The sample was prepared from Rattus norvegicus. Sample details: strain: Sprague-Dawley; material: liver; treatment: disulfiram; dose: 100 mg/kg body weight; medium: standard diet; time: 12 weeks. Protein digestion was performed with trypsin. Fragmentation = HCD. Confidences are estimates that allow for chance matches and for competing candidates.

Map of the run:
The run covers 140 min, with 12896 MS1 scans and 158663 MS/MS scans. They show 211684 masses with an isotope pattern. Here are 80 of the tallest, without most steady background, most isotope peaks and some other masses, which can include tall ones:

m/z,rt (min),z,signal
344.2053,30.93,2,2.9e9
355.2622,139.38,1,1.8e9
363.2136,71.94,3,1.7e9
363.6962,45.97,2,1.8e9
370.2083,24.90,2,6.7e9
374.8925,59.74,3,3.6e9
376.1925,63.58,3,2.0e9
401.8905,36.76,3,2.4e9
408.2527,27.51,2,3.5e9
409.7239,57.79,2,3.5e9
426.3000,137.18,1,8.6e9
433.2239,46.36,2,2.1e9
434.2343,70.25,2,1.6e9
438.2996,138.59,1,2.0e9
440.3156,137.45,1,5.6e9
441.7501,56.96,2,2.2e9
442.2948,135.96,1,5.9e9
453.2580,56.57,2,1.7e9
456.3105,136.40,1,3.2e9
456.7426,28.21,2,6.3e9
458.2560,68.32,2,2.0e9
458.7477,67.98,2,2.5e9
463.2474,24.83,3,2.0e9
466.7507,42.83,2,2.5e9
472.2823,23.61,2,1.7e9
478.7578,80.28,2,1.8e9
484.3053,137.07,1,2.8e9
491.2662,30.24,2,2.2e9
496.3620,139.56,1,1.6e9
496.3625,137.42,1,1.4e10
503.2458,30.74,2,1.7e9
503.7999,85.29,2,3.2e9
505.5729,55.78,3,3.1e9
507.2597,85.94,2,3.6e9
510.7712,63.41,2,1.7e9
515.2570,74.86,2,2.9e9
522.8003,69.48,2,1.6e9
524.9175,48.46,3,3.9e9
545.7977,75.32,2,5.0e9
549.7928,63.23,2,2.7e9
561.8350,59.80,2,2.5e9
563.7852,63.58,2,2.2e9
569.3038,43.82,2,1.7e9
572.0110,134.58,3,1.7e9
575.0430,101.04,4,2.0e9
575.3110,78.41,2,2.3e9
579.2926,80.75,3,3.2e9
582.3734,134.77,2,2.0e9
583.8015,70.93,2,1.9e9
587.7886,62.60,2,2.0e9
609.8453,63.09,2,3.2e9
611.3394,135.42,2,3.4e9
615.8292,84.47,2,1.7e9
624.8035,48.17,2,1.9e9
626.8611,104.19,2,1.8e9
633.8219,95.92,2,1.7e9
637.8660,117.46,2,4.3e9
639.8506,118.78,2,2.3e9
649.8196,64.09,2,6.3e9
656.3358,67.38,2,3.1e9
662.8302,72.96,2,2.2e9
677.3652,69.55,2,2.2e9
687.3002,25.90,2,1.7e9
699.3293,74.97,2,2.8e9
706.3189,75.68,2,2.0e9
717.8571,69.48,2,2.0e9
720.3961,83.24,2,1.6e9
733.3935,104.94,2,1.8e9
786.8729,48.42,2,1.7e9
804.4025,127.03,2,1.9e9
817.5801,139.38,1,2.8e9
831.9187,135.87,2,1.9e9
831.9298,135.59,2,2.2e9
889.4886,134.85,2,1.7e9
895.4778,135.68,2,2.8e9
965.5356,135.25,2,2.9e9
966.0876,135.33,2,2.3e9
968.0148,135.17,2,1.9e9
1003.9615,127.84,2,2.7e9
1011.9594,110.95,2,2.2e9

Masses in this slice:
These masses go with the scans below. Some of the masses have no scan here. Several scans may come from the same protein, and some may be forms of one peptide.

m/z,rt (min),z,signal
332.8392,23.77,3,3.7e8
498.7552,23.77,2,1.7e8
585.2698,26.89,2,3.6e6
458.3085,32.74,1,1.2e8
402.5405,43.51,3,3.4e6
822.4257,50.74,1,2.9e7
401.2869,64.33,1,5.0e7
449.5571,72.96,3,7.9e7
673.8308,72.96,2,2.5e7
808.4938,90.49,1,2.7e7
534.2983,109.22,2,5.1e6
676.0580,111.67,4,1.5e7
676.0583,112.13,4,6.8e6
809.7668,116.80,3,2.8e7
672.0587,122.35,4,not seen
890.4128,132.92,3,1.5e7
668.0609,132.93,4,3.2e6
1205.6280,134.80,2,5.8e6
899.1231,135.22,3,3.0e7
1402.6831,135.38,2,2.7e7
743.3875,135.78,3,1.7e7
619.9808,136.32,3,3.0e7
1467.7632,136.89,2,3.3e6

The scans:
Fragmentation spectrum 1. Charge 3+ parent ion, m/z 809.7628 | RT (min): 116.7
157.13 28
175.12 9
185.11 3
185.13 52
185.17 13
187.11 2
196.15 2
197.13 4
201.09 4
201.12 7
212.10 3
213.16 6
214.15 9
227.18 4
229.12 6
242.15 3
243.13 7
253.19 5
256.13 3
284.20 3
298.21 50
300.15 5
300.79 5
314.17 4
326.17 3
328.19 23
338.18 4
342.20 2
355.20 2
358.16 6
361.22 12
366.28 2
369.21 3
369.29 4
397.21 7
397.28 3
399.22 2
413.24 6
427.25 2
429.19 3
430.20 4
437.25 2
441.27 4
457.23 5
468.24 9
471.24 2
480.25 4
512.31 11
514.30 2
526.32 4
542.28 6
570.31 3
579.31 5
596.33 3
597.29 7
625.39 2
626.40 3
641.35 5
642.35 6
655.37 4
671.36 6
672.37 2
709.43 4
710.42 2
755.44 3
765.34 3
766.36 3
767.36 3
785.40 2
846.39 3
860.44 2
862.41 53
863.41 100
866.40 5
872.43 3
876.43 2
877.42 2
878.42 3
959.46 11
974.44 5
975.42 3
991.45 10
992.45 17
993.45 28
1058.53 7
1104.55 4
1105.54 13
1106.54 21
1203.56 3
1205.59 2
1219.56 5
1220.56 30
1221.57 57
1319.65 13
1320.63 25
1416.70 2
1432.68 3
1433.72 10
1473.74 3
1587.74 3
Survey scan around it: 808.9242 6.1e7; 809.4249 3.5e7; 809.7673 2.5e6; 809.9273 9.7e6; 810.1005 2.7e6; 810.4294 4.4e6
Match: QITATVLINGPNFVSSNPHVYR
Confidence: 90%
Fragment ions:
175.12	y1
214.15	a2
242.15	b2
326.17	b3-NH3
338.18	y2
397.21	b4-NH3
437.25	y3
480.25	y8^2+
596.33	b6-H2O
671.36	y5
709.43	b7-H2O
710.42	b7-NH3
785.40	y6
872.43	y7
959.46	y8
1058.53	y9
1205.59	y10
1319.65	y11
1416.70	y12
1473.74	y13
1587.74	y14
Likely also present: AILVDLEPGTMDSVR, charge 2, m/z 808.42; its peaks: b2 185.13, b3 298.21, y3 361.22, b5 512.31, b6 625.39, y8 862.41, y9 991.45, y11 1219.56

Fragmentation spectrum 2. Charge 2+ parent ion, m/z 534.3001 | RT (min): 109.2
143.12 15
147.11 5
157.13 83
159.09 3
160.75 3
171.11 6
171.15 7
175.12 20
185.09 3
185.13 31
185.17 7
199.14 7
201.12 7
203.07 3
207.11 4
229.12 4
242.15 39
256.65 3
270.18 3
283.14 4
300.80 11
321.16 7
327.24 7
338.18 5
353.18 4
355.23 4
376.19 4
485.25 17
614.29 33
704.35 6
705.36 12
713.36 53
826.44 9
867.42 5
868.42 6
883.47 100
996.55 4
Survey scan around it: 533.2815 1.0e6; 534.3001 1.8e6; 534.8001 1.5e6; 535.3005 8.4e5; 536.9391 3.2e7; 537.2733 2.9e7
Match: ALGLVEFYR
Confidence: 99%
Fragment ions:
143.12	LG-CO internal
157.13	a2
171.11	LG internal
175.12	y1
185.13	b2
201.12	VE-CO internal
229.12	VE internal
242.15	b3
270.18	GLV internal
321.16	y2-NH3
327.24	a4
338.18	y2
355.23	b4
376.19	VEF internal
485.25	y3
614.29	y4
713.36	y5
826.44	y6
883.47	y7
996.55	y8

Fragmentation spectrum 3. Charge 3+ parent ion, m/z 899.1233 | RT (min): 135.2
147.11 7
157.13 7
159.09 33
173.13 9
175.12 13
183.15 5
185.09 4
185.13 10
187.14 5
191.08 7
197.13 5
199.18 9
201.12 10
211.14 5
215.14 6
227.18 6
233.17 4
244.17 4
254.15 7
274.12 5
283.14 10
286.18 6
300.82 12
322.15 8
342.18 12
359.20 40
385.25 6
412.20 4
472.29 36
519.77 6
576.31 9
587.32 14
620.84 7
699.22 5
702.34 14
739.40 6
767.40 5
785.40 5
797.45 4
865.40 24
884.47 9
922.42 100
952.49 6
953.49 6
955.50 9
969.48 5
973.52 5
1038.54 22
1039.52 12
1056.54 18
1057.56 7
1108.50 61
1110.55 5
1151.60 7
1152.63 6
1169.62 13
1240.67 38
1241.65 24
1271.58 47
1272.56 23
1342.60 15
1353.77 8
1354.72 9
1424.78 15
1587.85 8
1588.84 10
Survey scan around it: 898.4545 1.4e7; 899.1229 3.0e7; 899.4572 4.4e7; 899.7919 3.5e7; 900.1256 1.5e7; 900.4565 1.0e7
Match: ASLLASHGFATLALAYWGYDDLPSR
Confidence: 99%
Fragment ions:
157.13	LA-CO internal
159.09	immonium W
173.13	SL-CO internal
175.12	y1
183.15	LP-CO internal
185.09	PS internal
185.13	LA internal
187.14	TL-CO internal
197.13	TL-H2O internal
199.18	LL-CO internal
201.12	SL internal
211.14	LP internal
215.14	TL internal
227.18	LL internal
244.17	a3
254.15	b3-H2O
286.18	ATL internal
342.18	y3-NH3
359.20	y3
385.25	b4
472.29	y4
519.77	b11-H2O^2+
576.31	b12-H2O^2+
587.32	y5
620.84	b13^2+
702.34	y6
865.40	y7
884.47	b9
922.42	y8
955.50	b10
1038.54	b11-H2O
1056.54	b11
1108.50	y9
1151.60	b12-H2O
1169.62	b12
1240.67	b13
1271.58	y10
1342.60	y11
1353.77	b14
1424.78	b15
1587.85	b16
1588.84	b16 13C

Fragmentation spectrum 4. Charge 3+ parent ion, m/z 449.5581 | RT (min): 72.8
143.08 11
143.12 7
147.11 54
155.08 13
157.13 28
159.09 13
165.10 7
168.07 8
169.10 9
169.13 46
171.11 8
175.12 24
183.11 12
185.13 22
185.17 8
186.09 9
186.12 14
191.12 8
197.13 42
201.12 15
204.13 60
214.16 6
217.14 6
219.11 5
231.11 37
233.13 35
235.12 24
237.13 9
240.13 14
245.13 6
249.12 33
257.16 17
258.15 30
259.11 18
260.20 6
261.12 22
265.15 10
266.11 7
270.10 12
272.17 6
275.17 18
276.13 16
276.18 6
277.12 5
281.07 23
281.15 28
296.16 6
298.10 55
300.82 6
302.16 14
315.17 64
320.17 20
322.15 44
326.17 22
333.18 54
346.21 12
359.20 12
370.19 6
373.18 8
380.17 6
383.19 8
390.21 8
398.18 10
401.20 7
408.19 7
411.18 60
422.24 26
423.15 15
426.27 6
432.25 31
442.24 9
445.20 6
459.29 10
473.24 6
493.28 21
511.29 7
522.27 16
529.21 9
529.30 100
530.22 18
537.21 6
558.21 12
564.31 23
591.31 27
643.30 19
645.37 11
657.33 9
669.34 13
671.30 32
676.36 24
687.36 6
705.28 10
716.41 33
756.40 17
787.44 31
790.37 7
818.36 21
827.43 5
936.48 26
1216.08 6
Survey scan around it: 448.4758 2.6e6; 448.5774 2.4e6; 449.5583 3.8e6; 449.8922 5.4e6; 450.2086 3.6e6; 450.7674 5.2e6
Match: LC[Carbamidomethyl]HPYFPVEGK
Confidence: 99%
Fragment ions:
147.11	y1
186.12	y2-H2O
204.13	y2
265.15	y5^2+
315.17	y3-H2O
326.17	PVE internal
333.18	y3
383.19	PVEG internal
398.18	HPY internal
408.19	PYF internal
411.18	b3
432.25	y4
473.24	FPVE internal
511.29	y5-H2O
529.30	y5
558.21	C[Carbamidomethyl]HPY internal
643.30	a5
671.30	b5
676.36	y6
790.37	a6
818.36	b6
936.48	y8

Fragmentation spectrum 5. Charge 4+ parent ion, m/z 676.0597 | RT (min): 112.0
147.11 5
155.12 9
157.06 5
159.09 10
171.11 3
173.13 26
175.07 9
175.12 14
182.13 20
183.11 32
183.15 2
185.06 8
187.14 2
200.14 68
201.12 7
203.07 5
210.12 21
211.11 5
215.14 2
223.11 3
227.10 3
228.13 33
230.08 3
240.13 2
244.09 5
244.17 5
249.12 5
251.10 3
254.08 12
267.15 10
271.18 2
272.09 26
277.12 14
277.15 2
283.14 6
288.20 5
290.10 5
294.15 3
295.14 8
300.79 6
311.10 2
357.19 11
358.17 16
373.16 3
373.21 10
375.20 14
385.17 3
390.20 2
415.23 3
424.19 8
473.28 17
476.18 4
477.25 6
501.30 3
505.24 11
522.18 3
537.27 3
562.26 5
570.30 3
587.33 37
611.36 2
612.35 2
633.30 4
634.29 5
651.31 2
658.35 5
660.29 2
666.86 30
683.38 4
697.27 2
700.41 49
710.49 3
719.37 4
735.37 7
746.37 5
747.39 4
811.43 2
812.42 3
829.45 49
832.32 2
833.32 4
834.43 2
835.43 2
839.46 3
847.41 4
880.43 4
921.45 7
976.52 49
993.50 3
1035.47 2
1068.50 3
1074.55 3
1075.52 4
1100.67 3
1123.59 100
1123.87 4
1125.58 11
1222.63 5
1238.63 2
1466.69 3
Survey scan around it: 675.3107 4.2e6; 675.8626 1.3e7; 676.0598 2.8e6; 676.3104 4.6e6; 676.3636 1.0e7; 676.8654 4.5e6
Match: DSSLGGDYM[Oxidation]GVHPMGLFWSM[Oxidation]KPEK
Confidence: 80%
Alternative assignments: DSSLGGDYMGVHPM[Oxidation]GLFWSM[Oxidation]KPEK (confidence 5%)
Fragment ions (best match):
147.11	y1
159.09	immonium W
175.07	a2
185.06	b2-H2O
203.07	b2
272.09	b3-H2O
290.10	b3
373.21	y3
385.17	b4-H2O
501.30	y4
735.37	y6
880.43	y15^2+
921.45	y7
1035.47	y17^2+
1068.50	y8
1238.63	y10
1466.69	y12
Likely also present: QVFFELNGQLR, charge 2, m/z 675.86; its peaks: y1 175.12, b2 228.13, y2 288.20, b3 375.20, y4 473.28, y5 587.33, b5 651.31, y6 700.41, y7 829.45, y8 976.52, y9 1123.59

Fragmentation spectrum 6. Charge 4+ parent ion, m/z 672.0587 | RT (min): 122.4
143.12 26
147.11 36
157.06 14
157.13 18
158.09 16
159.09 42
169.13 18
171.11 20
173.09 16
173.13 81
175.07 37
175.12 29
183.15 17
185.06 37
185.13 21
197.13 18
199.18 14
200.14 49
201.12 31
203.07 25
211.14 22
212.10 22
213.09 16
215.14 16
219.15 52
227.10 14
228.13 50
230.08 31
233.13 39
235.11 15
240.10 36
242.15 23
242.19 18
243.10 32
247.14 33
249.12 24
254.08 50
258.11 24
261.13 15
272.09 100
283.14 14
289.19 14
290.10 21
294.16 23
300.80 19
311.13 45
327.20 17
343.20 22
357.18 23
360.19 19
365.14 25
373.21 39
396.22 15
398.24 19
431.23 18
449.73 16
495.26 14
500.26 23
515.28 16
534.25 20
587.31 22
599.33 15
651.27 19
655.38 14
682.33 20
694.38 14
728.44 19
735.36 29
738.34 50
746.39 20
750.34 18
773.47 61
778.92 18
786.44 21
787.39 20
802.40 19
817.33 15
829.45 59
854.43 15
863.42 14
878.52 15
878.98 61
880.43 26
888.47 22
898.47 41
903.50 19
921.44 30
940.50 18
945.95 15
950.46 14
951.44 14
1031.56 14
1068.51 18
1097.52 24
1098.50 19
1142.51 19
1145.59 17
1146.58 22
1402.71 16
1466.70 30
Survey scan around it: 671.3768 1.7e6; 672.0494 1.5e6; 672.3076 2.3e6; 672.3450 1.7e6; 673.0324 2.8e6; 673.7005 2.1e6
Match: DSSLGGDYMGVHPMGLFWSM[Oxidation]KPEK
Confidence: 90%
Fragment ions:
147.11	y1
159.09	immonium W
175.07	a2
185.06	b2-H2O
203.07	b2
230.08	GGD internal
242.15	y4-H2O^2+
272.09	b3-H2O
290.10	b3
294.16	GVH internal
373.21	y3
735.36	y6
802.40	y13^2+
880.43	y15^2+
921.44	y7
945.95	y16^2+
1068.51	y8
1402.71	y12-CH4SO
1466.70	y12
Likely also present: NIVAVGAGFC[Carbamidomethyl]DGLGFGDNTK, charge 3, m/z 671.32; its peaks: b2 228.13, b3 327.20, b4 398.24, y5 534.25, y7 738.34, b9 829.45

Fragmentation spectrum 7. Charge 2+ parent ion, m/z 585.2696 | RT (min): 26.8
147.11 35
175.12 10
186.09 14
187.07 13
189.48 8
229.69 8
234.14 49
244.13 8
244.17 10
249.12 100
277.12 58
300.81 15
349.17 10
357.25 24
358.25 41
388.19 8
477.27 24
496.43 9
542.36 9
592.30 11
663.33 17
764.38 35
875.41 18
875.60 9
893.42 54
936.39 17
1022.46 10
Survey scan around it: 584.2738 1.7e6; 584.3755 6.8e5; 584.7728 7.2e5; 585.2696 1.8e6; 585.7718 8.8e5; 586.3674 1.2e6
Match: FEETADKDSK
Confidence: 99%
Fragment ions:
147.11	y1
187.07	AD internal
234.14	y2
244.13	DK internal
249.12	a2
277.12	b2
349.17	y3
477.27	y4
592.30	y5
663.33	y6
764.38	y7
875.41	y8-H2O
893.42	y8
936.39	b8
1022.46	y9

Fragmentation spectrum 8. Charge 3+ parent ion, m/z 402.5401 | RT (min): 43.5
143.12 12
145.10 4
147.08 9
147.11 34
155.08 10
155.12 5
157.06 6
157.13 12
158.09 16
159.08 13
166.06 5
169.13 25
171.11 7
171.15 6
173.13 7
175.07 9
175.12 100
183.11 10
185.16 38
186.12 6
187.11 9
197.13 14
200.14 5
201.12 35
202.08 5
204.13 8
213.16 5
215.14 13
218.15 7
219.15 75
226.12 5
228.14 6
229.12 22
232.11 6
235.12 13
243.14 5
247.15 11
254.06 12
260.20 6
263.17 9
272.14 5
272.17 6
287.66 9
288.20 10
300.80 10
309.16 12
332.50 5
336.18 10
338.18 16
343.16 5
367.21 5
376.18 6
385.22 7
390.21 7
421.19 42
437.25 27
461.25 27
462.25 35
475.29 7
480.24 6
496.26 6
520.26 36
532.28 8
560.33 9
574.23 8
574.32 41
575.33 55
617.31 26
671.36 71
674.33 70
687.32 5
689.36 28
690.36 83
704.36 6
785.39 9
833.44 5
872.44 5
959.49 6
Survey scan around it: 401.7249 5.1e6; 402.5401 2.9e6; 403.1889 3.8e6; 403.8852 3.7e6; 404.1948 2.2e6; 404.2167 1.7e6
Against scan 1, this peptide measures about 1221.67 Da lighter. The peaks in common include that scan's y1, y2, y3, y5, y6, y7 and y8^2+.
Match: FVSSNPHVYR
Confidence: 99%
Fragment ions:
158.09	y1-NH3
175.12	y1
219.15	a2
247.15	b2
287.66	y4^2+
336.18	y5^2+
338.18	y2
376.18	b7-H2O^2+
437.25	y3
480.24	y8^2+
671.36	y5
785.39	y6
872.44	y7

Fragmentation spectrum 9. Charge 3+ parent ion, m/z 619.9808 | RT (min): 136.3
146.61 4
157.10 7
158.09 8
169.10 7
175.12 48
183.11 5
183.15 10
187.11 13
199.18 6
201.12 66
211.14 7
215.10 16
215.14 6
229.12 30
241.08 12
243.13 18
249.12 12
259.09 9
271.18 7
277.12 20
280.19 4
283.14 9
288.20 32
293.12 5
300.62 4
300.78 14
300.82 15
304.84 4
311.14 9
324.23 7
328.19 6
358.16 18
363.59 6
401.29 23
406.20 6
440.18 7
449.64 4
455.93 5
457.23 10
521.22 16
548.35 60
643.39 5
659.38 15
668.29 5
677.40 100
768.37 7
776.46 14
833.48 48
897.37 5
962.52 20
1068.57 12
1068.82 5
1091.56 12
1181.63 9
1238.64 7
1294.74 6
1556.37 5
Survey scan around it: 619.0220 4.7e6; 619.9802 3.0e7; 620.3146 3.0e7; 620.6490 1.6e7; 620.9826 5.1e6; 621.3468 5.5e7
Match: VDLEYFEEGVEFLLR
Confidence: 99%
Fragment ions:
157.10	GV internal
158.09	y1-NH3
175.12	y1
187.11	a2
201.12	DL-CO internal
215.10	b2
215.14	LE-CO internal
229.12	DL internal
241.08	EE-H2O internal
243.13	LE internal
249.12	FE-CO internal
259.09	EE internal
271.18	y2-NH3
277.12	FE internal
283.14	YF-CO internal
288.20	y2
311.14	YF internal
328.19	b3
358.16	DLE internal
401.29	y3
406.20	LEY internal
440.18	EYF internal
457.23	b4
521.22	DLEY internal
548.35	y4
659.38	y5-H2O
677.40	y5
776.46	y6
833.48	y7
962.52	y8
1091.56	y9
1238.64	y10

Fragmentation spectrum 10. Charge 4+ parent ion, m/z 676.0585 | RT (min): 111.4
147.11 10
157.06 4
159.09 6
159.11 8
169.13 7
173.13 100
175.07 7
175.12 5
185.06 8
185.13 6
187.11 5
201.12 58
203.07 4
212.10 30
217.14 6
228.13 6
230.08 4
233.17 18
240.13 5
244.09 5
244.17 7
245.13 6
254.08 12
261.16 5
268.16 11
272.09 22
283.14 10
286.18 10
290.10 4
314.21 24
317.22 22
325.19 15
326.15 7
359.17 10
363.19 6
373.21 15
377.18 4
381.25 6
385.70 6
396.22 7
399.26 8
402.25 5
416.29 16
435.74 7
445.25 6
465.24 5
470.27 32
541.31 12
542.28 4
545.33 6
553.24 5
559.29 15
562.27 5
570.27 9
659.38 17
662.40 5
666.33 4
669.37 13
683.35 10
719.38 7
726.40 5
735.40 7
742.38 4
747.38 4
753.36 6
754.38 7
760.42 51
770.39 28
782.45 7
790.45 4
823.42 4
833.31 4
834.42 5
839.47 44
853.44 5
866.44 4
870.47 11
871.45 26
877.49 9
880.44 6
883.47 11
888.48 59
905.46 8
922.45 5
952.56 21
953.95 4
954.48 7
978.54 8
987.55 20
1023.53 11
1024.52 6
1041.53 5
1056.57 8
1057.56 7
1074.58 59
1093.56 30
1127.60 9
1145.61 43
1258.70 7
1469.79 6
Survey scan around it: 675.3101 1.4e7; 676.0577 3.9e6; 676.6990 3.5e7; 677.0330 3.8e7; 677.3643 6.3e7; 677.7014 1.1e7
Against scan 6, the neutral mass is about 16.00 Da heavier. The peaks in common include that scan's b2, b3, y1, y3 and y15^2+. Shifted by that mass, divided by the ion's charge: scan 6's y16^2+ to 953.95.
Match: DSSLGGDYM[Oxidation]GVHPM[Oxidation]GLFWSMKPEK
Confidence: 90%
Fragment ions:
147.11	y1
159.09	immonium W
175.07	a2
185.06	b2-H2O
187.11	y3^2+
203.07	b2
272.09	b3-H2O
290.10	b3
373.21	y3
719.38	y6
880.44	y15^2+
905.46	y7
953.95	y16^2+
Likely also present: TVLMNPNIASVQTNEVGLK, charge 3, m/z 676.70; its peaks: b2 201.12, b3 314.21, y3 317.22, y4 416.29, b4 445.25, y5 545.33, b5 559.29, y6 659.38, y7 760.42, b7 770.39, b8 883.47, y8 888.48, y9 987.55, y10 1074.58, y11 1145.61, y12 1258.70, y14 1469.79

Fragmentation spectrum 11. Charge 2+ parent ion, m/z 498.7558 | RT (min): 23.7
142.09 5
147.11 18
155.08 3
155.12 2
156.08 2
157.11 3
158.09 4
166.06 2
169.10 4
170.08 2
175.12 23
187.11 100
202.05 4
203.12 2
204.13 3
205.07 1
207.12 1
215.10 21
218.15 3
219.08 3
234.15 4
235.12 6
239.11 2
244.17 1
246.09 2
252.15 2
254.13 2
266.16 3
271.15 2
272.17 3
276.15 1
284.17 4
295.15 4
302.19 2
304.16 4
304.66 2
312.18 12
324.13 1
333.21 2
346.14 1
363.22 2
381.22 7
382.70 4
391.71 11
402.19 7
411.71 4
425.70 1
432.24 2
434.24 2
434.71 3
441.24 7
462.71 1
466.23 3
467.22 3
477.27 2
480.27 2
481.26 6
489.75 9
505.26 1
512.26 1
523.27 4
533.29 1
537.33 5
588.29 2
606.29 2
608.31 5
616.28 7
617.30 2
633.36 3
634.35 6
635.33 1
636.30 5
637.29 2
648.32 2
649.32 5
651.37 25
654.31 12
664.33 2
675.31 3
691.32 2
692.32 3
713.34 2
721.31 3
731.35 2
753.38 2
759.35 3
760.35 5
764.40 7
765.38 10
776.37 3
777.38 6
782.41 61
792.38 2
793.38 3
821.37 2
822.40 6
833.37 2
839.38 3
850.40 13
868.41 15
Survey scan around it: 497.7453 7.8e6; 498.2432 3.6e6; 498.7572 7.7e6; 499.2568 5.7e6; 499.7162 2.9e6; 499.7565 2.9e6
Match: DVMNRPHK
Confidence: 99%
Fragment ions:
147.11	y1
187.11	a2
207.12	PH-CO internal
215.10	b2
235.12	PH internal
246.09	MN internal
266.16	y2-H2O
271.15	NR internal
284.17	y2
346.14	b3
363.22	y3-H2O
381.22	y3
391.71	y6^2+
402.19	MNR internal
425.70	b7^2+
441.24	y7^2+
489.75	p-H2O^2+
505.26	NRPH internal
537.33	y4
588.29	a5
616.28	b5
634.35	y5-NH3
651.37	y5
713.34	b6
765.38	y6-NH3
782.41	y6
822.40	a7
833.37	b7-NH3
850.40	b7

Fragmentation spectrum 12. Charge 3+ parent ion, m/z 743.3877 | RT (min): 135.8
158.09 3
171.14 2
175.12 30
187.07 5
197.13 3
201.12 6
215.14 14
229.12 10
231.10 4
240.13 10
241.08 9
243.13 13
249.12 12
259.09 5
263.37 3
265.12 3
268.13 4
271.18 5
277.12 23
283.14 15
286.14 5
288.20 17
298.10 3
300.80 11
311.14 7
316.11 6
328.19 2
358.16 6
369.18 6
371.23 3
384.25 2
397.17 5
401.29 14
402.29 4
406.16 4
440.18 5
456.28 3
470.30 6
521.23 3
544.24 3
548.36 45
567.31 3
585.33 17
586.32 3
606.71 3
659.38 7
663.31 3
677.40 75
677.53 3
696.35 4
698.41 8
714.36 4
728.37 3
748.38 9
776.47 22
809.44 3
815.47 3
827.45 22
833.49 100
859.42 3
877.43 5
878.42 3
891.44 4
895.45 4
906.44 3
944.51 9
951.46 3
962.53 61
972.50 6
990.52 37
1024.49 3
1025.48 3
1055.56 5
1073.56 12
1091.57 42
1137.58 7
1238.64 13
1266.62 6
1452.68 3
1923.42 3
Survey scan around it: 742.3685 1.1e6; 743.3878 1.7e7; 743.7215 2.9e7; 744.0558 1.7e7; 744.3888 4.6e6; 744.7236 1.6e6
Against scan 9, the neutral mass is about 370.22 Da heavier. Shared peaks include scan 9's y3, y4, y5, y6, y7, y8, y9 and y10. Shifted by that mass: scan 9's b2 to 585.33 (b5 here), b3 to 698.41 (b6 here), b4 to 827.45 (b7 here).
Match: LEKVDLEYFEEGVEFLLR
Confidence: 99%
Fragment ions:
158.09	y1-NH3
175.12	y1
187.07	EG internal
201.12	DL-CO internal
215.14	a2
229.12	DL internal
231.10	EE-CO internal
241.08	EE-H2O internal
243.13	b2
249.12	FE-CO internal
259.09	EE internal
268.13	EGV-H2O internal
271.18	y2-NH3
277.12	FE internal
283.14	YF-CO internal
286.14	EGV internal
288.20	y2
298.10	EEG-H2O internal
311.14	YF internal
316.11	EEG internal
358.16	DLE internal
371.23	b3
401.29	y3
406.16	FEE internal
440.18	EYF internal
456.28	KVDL internal
470.30	b4
521.23	DLEY internal
548.36	y4
567.31	b5-H2O
585.33	b5
659.38	y5-H2O
677.40	y5
698.41	b6
776.47	y6
809.44	b7-H2O
815.47	y7-H2O
827.45	b7
833.49	y7
962.53	y8
972.50	b8-H2O
990.52	b8
1073.56	y9-H2O
1091.57	y9
1137.58	b9
1238.64	y10
1266.62	b10
1452.68	b12

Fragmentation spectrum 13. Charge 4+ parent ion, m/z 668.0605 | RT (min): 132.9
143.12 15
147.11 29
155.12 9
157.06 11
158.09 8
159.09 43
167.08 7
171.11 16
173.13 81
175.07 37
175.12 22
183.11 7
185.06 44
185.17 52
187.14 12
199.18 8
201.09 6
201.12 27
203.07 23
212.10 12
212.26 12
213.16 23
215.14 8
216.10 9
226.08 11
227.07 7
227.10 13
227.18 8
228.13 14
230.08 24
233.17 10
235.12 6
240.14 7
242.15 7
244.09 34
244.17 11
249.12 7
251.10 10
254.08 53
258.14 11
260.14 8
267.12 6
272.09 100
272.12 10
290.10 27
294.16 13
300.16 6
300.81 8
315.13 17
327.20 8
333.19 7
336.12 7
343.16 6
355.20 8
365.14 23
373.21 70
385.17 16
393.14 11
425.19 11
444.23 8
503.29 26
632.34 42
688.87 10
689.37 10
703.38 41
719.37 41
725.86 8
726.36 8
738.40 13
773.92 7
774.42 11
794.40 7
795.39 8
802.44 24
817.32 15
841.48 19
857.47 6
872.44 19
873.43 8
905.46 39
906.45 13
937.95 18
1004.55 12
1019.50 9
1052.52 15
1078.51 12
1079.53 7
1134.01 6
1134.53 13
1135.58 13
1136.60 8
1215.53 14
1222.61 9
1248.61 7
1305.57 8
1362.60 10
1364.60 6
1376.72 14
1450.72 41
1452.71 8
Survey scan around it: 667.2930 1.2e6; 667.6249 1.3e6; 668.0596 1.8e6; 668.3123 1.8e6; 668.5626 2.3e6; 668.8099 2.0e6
Against scan 6, the neutral mass is about 15.99 Da lighter. Shared peaks include that scan's b2, b3, y1 and y3. Shifted by that mass, divided by the ion's charge: scan 6's y6 to 719.37, y7 to 905.46, y8 to 1052.52, y12 to 1450.72, y13^2+ to 794.40.
Match: DSSLGGDYMGVHPMGLFWSMKPEK
Confidence: 99%
Fragment ions:
147.11	y1
159.09	immonium W
175.07	a2
185.06	b2-H2O
203.07	b2
228.13	LGG internal
230.08	GGD internal
242.15	y4-H2O^2+
258.14	y2-H2O
272.09	b3-H2O
290.10	b3
294.16	GVH internal
336.12	GDY internal
343.16	LGGD internal
355.20	y3-H2O
373.21	y3
385.17	b4-H2O
393.14	GGDY internal
425.19	MGVH internal
444.23	y7-H2O^2+
632.34	y5
719.37	y6
725.86	y12^2+
726.36	y12^2+ 13C
794.40	y13^2+
872.44	y15^2+
905.46	y7
937.95	y16^2+
1019.50	y17^2+
1052.52	y8
1134.01	y20^2+
1222.61	y10
1450.72	y12

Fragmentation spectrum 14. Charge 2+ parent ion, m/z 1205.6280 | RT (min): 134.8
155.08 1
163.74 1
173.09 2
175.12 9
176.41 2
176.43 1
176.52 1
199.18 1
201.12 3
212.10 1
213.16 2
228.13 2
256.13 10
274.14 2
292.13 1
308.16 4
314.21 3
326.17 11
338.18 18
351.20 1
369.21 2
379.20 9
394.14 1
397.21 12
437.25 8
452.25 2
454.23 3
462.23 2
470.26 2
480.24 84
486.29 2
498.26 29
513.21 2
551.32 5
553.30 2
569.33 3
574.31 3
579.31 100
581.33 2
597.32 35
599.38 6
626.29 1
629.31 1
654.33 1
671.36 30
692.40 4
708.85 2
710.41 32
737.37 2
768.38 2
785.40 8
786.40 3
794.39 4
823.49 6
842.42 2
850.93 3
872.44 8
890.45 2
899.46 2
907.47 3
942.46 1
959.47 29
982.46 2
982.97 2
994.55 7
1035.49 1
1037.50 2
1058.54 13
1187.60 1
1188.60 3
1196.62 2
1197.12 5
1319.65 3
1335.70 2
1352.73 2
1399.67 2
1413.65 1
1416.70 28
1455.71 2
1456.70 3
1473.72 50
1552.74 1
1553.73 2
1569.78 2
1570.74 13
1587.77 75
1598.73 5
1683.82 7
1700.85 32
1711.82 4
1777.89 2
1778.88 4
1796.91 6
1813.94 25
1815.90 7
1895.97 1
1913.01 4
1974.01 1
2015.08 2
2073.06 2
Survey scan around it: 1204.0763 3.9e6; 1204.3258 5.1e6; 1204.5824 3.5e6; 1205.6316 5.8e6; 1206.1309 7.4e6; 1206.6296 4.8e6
Compared with scan 1, the neutral mass is about 17.03 Da lighter. Recurring here: that scan's y6, y7, y8, y9, y11, y12, y13 and y14.
Match: [Gln->pyro-Glu]-QITATVLINGPNFVSSNPHVYR
Confidence: 99%
Fragment ions:
155.08	GP internal
173.09	TA internal
175.12	y1
201.12	TV internal
212.10	PN internal
213.16	VL internal
228.13	IN internal
256.13	TAT-H2O internal
274.14	TAT internal
308.16	b3-H2O
314.21	TVL internal
326.17	b3
338.18	y2
369.21	a4
379.20	b4-H2O
397.21	b4
437.25	y3
470.26	a5
480.24	b5-H2O
498.26	b5
569.33	a6
574.31	y4
579.31	b6-H2O
597.32	b6
654.33	y5-NH3
671.36	y5
692.40	b7-H2O
708.85	y12^2+
710.41	b7
737.37	y13^2+
768.38	y6-NH3
785.40	y6
794.39	y14^2+
823.49	b8
842.42	y15-NH3^2+
850.93	y15^2+
872.44	y7
907.47	y16^2+
959.47	y8
994.55	b10
1058.54	y9
1187.60	y10-H2O
1196.62	p-H2O^2+
1197.12	p-NH3^2+
1319.65	y11
1335.70	b13-NH3
1352.73	b13
1399.67	y12-NH3
1416.70	y12
1455.71	y13-H2O
1456.70	y13-NH3
1473.72	y13
1570.74	y14-NH3
1587.77	y14
1683.82	y15-NH3
1700.85	y15
1796.91	y16-NH3
1813.94	y16
1895.97	y17-NH3
1913.01	y17
1974.01	b19

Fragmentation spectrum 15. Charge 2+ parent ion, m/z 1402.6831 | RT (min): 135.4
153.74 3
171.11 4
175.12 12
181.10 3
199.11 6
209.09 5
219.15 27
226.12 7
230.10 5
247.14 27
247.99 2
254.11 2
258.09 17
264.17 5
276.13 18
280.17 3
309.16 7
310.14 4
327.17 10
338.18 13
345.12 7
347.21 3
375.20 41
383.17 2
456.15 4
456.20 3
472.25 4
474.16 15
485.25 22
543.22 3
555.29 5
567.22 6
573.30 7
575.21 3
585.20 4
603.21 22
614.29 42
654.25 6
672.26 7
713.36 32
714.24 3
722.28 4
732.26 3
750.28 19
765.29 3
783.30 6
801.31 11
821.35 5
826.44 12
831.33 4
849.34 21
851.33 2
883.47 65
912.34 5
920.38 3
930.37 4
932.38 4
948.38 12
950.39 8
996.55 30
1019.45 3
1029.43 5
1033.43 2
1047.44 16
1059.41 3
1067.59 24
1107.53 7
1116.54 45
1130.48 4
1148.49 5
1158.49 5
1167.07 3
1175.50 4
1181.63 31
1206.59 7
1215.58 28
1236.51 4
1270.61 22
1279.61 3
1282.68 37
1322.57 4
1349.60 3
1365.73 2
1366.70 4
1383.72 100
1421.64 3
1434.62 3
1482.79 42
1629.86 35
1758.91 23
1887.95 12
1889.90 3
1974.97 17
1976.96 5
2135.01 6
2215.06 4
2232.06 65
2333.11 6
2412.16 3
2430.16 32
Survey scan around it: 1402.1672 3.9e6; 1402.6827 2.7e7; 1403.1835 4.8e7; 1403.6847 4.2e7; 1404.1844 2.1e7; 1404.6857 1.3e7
Against scan 2, the neutral mass is about 1736.77 Da heavier. The peaks in common include that scan's y1, y2, y3, y4, y5, y6, y7 and y8.
Match: VFQPTPC[Carbamidomethyl]SEEFVTTNALGLVEFYR
Confidence: 99%
Fragment ions:
171.11	LG internal
175.12	y1
181.10	PT-H2O internal
199.11	PT internal
219.15	a2
226.12	QP internal
230.10	PC[Carbamidomethyl]-CO internal
247.14	b2
258.09	PC[Carbamidomethyl] internal
276.13	FQ internal
309.16	QPT-H2O internal
327.17	QPT internal
338.18	y2
345.12	PC[Carbamidomethyl]S internal
347.21	a3
375.20	b3
472.25	b4
474.16	PC[Carbamidomethyl]SE internal
485.25	y3
543.22	PTPC[Carbamidomethyl]S internal
555.29	b5-H2O
573.30	b5
603.21	PC[Carbamidomethyl]SEE internal
614.29	y4
672.26	PTPC[Carbamidomethyl]SE internal
713.36	y5
750.28	PC[Carbamidomethyl]SEEF internal
826.44	y6
883.47	y7
996.55	y8
1029.43	b9-NH3
1067.59	y9
1107.53	y19-H2O^2+
1116.54	y19^2+
1167.07	y20^2+
1175.50	b10
1181.63	y10
1206.59	y21-H2O^2+
1215.58	y21^2+
1270.61	y22-H2O^2+
1279.61	y22^2+
1282.68	y11
1322.57	b11
1366.70	y12-NH3
1383.72	y12
1421.64	b12
1482.79	y13
1629.86	y14
1758.91	y15
1887.95	y16
1974.97	y17
2135.01	y18
2232.06	y19
2333.11	y20
2412.16	y21-H2O
2430.16	y21

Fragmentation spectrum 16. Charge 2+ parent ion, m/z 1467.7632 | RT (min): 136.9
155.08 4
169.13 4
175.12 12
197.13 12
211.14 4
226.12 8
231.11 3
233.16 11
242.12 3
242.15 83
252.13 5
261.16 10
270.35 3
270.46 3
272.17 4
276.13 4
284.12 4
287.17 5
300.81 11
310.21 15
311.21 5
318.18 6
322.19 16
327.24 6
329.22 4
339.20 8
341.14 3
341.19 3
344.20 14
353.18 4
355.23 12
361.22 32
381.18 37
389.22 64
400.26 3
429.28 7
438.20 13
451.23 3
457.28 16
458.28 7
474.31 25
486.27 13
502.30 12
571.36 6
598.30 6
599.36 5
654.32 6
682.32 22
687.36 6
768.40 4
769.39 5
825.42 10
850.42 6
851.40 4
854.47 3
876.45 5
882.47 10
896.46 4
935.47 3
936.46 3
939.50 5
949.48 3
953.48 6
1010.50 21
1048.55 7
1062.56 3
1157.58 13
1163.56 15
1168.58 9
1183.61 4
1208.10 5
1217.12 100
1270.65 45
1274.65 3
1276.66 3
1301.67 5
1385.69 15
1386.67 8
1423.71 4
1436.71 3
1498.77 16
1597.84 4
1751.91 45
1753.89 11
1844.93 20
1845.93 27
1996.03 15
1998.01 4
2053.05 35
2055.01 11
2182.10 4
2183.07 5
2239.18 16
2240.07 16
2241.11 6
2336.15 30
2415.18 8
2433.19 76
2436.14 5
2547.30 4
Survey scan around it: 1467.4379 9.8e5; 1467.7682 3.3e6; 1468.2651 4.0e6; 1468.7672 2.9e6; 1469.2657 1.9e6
Match: GALFLPPGEGPFPGVIDLFGGAGGLFEFR
Confidence: 99%
Fragment ions:
155.08	PG internal
175.12	y1
211.14	LP internal
233.16	LF-CO internal
242.15	b3
252.13	PPG internal
261.16	LF internal
284.12	PGE internal
318.18	LFG internal
322.19	y2
341.14	PGEG internal
361.22	a4
381.18	PPGE internal
389.22	b4
438.20	PPGEG internal
451.23	y3
474.31	a5
502.30	b5
571.36	a6
598.30	y4
599.36	b6
768.40	y6
825.42	y7
876.45	y17^2+
882.47	b9
896.46	y8
935.47	y9-H2O
936.46	y9-NH3
939.50	b10
953.48	y9
1010.50	y10
1157.58	y11
1168.58	y23^2+
1183.61	b12
1208.10	y24-H2O^2+
1217.12	y24^2+
1270.65	y12
1385.69	y13
1498.77	y14
1597.84	y15
1751.91	y17
1996.03	y19
2053.05	y20
2182.10	y21
2336.15	y23
2415.18	y24-H2O

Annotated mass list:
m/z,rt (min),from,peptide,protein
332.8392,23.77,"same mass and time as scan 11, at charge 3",DVMNRPHK,Baat
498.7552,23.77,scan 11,DVMNRPHK,Baat
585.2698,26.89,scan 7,FEETADKDSK,Baat
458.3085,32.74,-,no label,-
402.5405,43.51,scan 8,FVSSNPHVYR,Baat
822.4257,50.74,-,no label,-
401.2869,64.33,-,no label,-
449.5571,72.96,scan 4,LC[Carbamidomethyl]HPYFPVEGK,Baat
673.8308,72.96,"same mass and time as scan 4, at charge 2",LC[Carbamidomethyl]HPYFPVEGK,Baat
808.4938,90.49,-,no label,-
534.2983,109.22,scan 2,ALGLVEFYR,Baat
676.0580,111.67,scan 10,DSSLGGDYM[Oxidation]GVHPM[Oxidation]GLFWSMKPEK,Baat
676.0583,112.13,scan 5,DSSLGGDYM[Oxidation]GVHPMGLFWSM[Oxidation]KPEK (site uncertain),Baat
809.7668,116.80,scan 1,QITATVLINGPNFVSSNPHVYR,Baat
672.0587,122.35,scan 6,DSSLGGDYMGVHPMGLFWSM[Oxidation]KPEK,Baat
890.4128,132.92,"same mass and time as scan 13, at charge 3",DSSLGGDYMGVHPMGLFWSMKPEK,Baat
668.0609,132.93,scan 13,DSSLGGDYMGVHPMGLFWSMKPEK,Baat
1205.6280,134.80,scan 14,[Gln->pyro-Glu]-QITATVLINGPNFVSSNPHVYR,Baat
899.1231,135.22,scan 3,ASLLASHGFATLALAYWGYDDLPSR,Baat
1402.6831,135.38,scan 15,VFQPTPC[Carbamidomethyl]SEEFVTTNALGLVEFYR,Baat
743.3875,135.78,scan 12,LEKVDLEYFEEGVEFLLR,Baat
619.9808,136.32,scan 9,VDLEYFEEGVEFLLR,Baat
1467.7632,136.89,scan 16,GALFLPPGEGPFPGVIDLFGGAGGLFEFR,Baat

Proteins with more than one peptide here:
- Scans 1, 2, 3, 4, 5, 6, 7, 8, 9, 10, 11, 12, 13, 14, 15 and 16: 12 peptides of Bile acid-CoA:amino acid N-acyltransferase (Baat, Q63276). These scans cover residues 63-86, 95-102, 107-117, 149-220, 250-271, 274-297 and 299-308 of its 420 residues.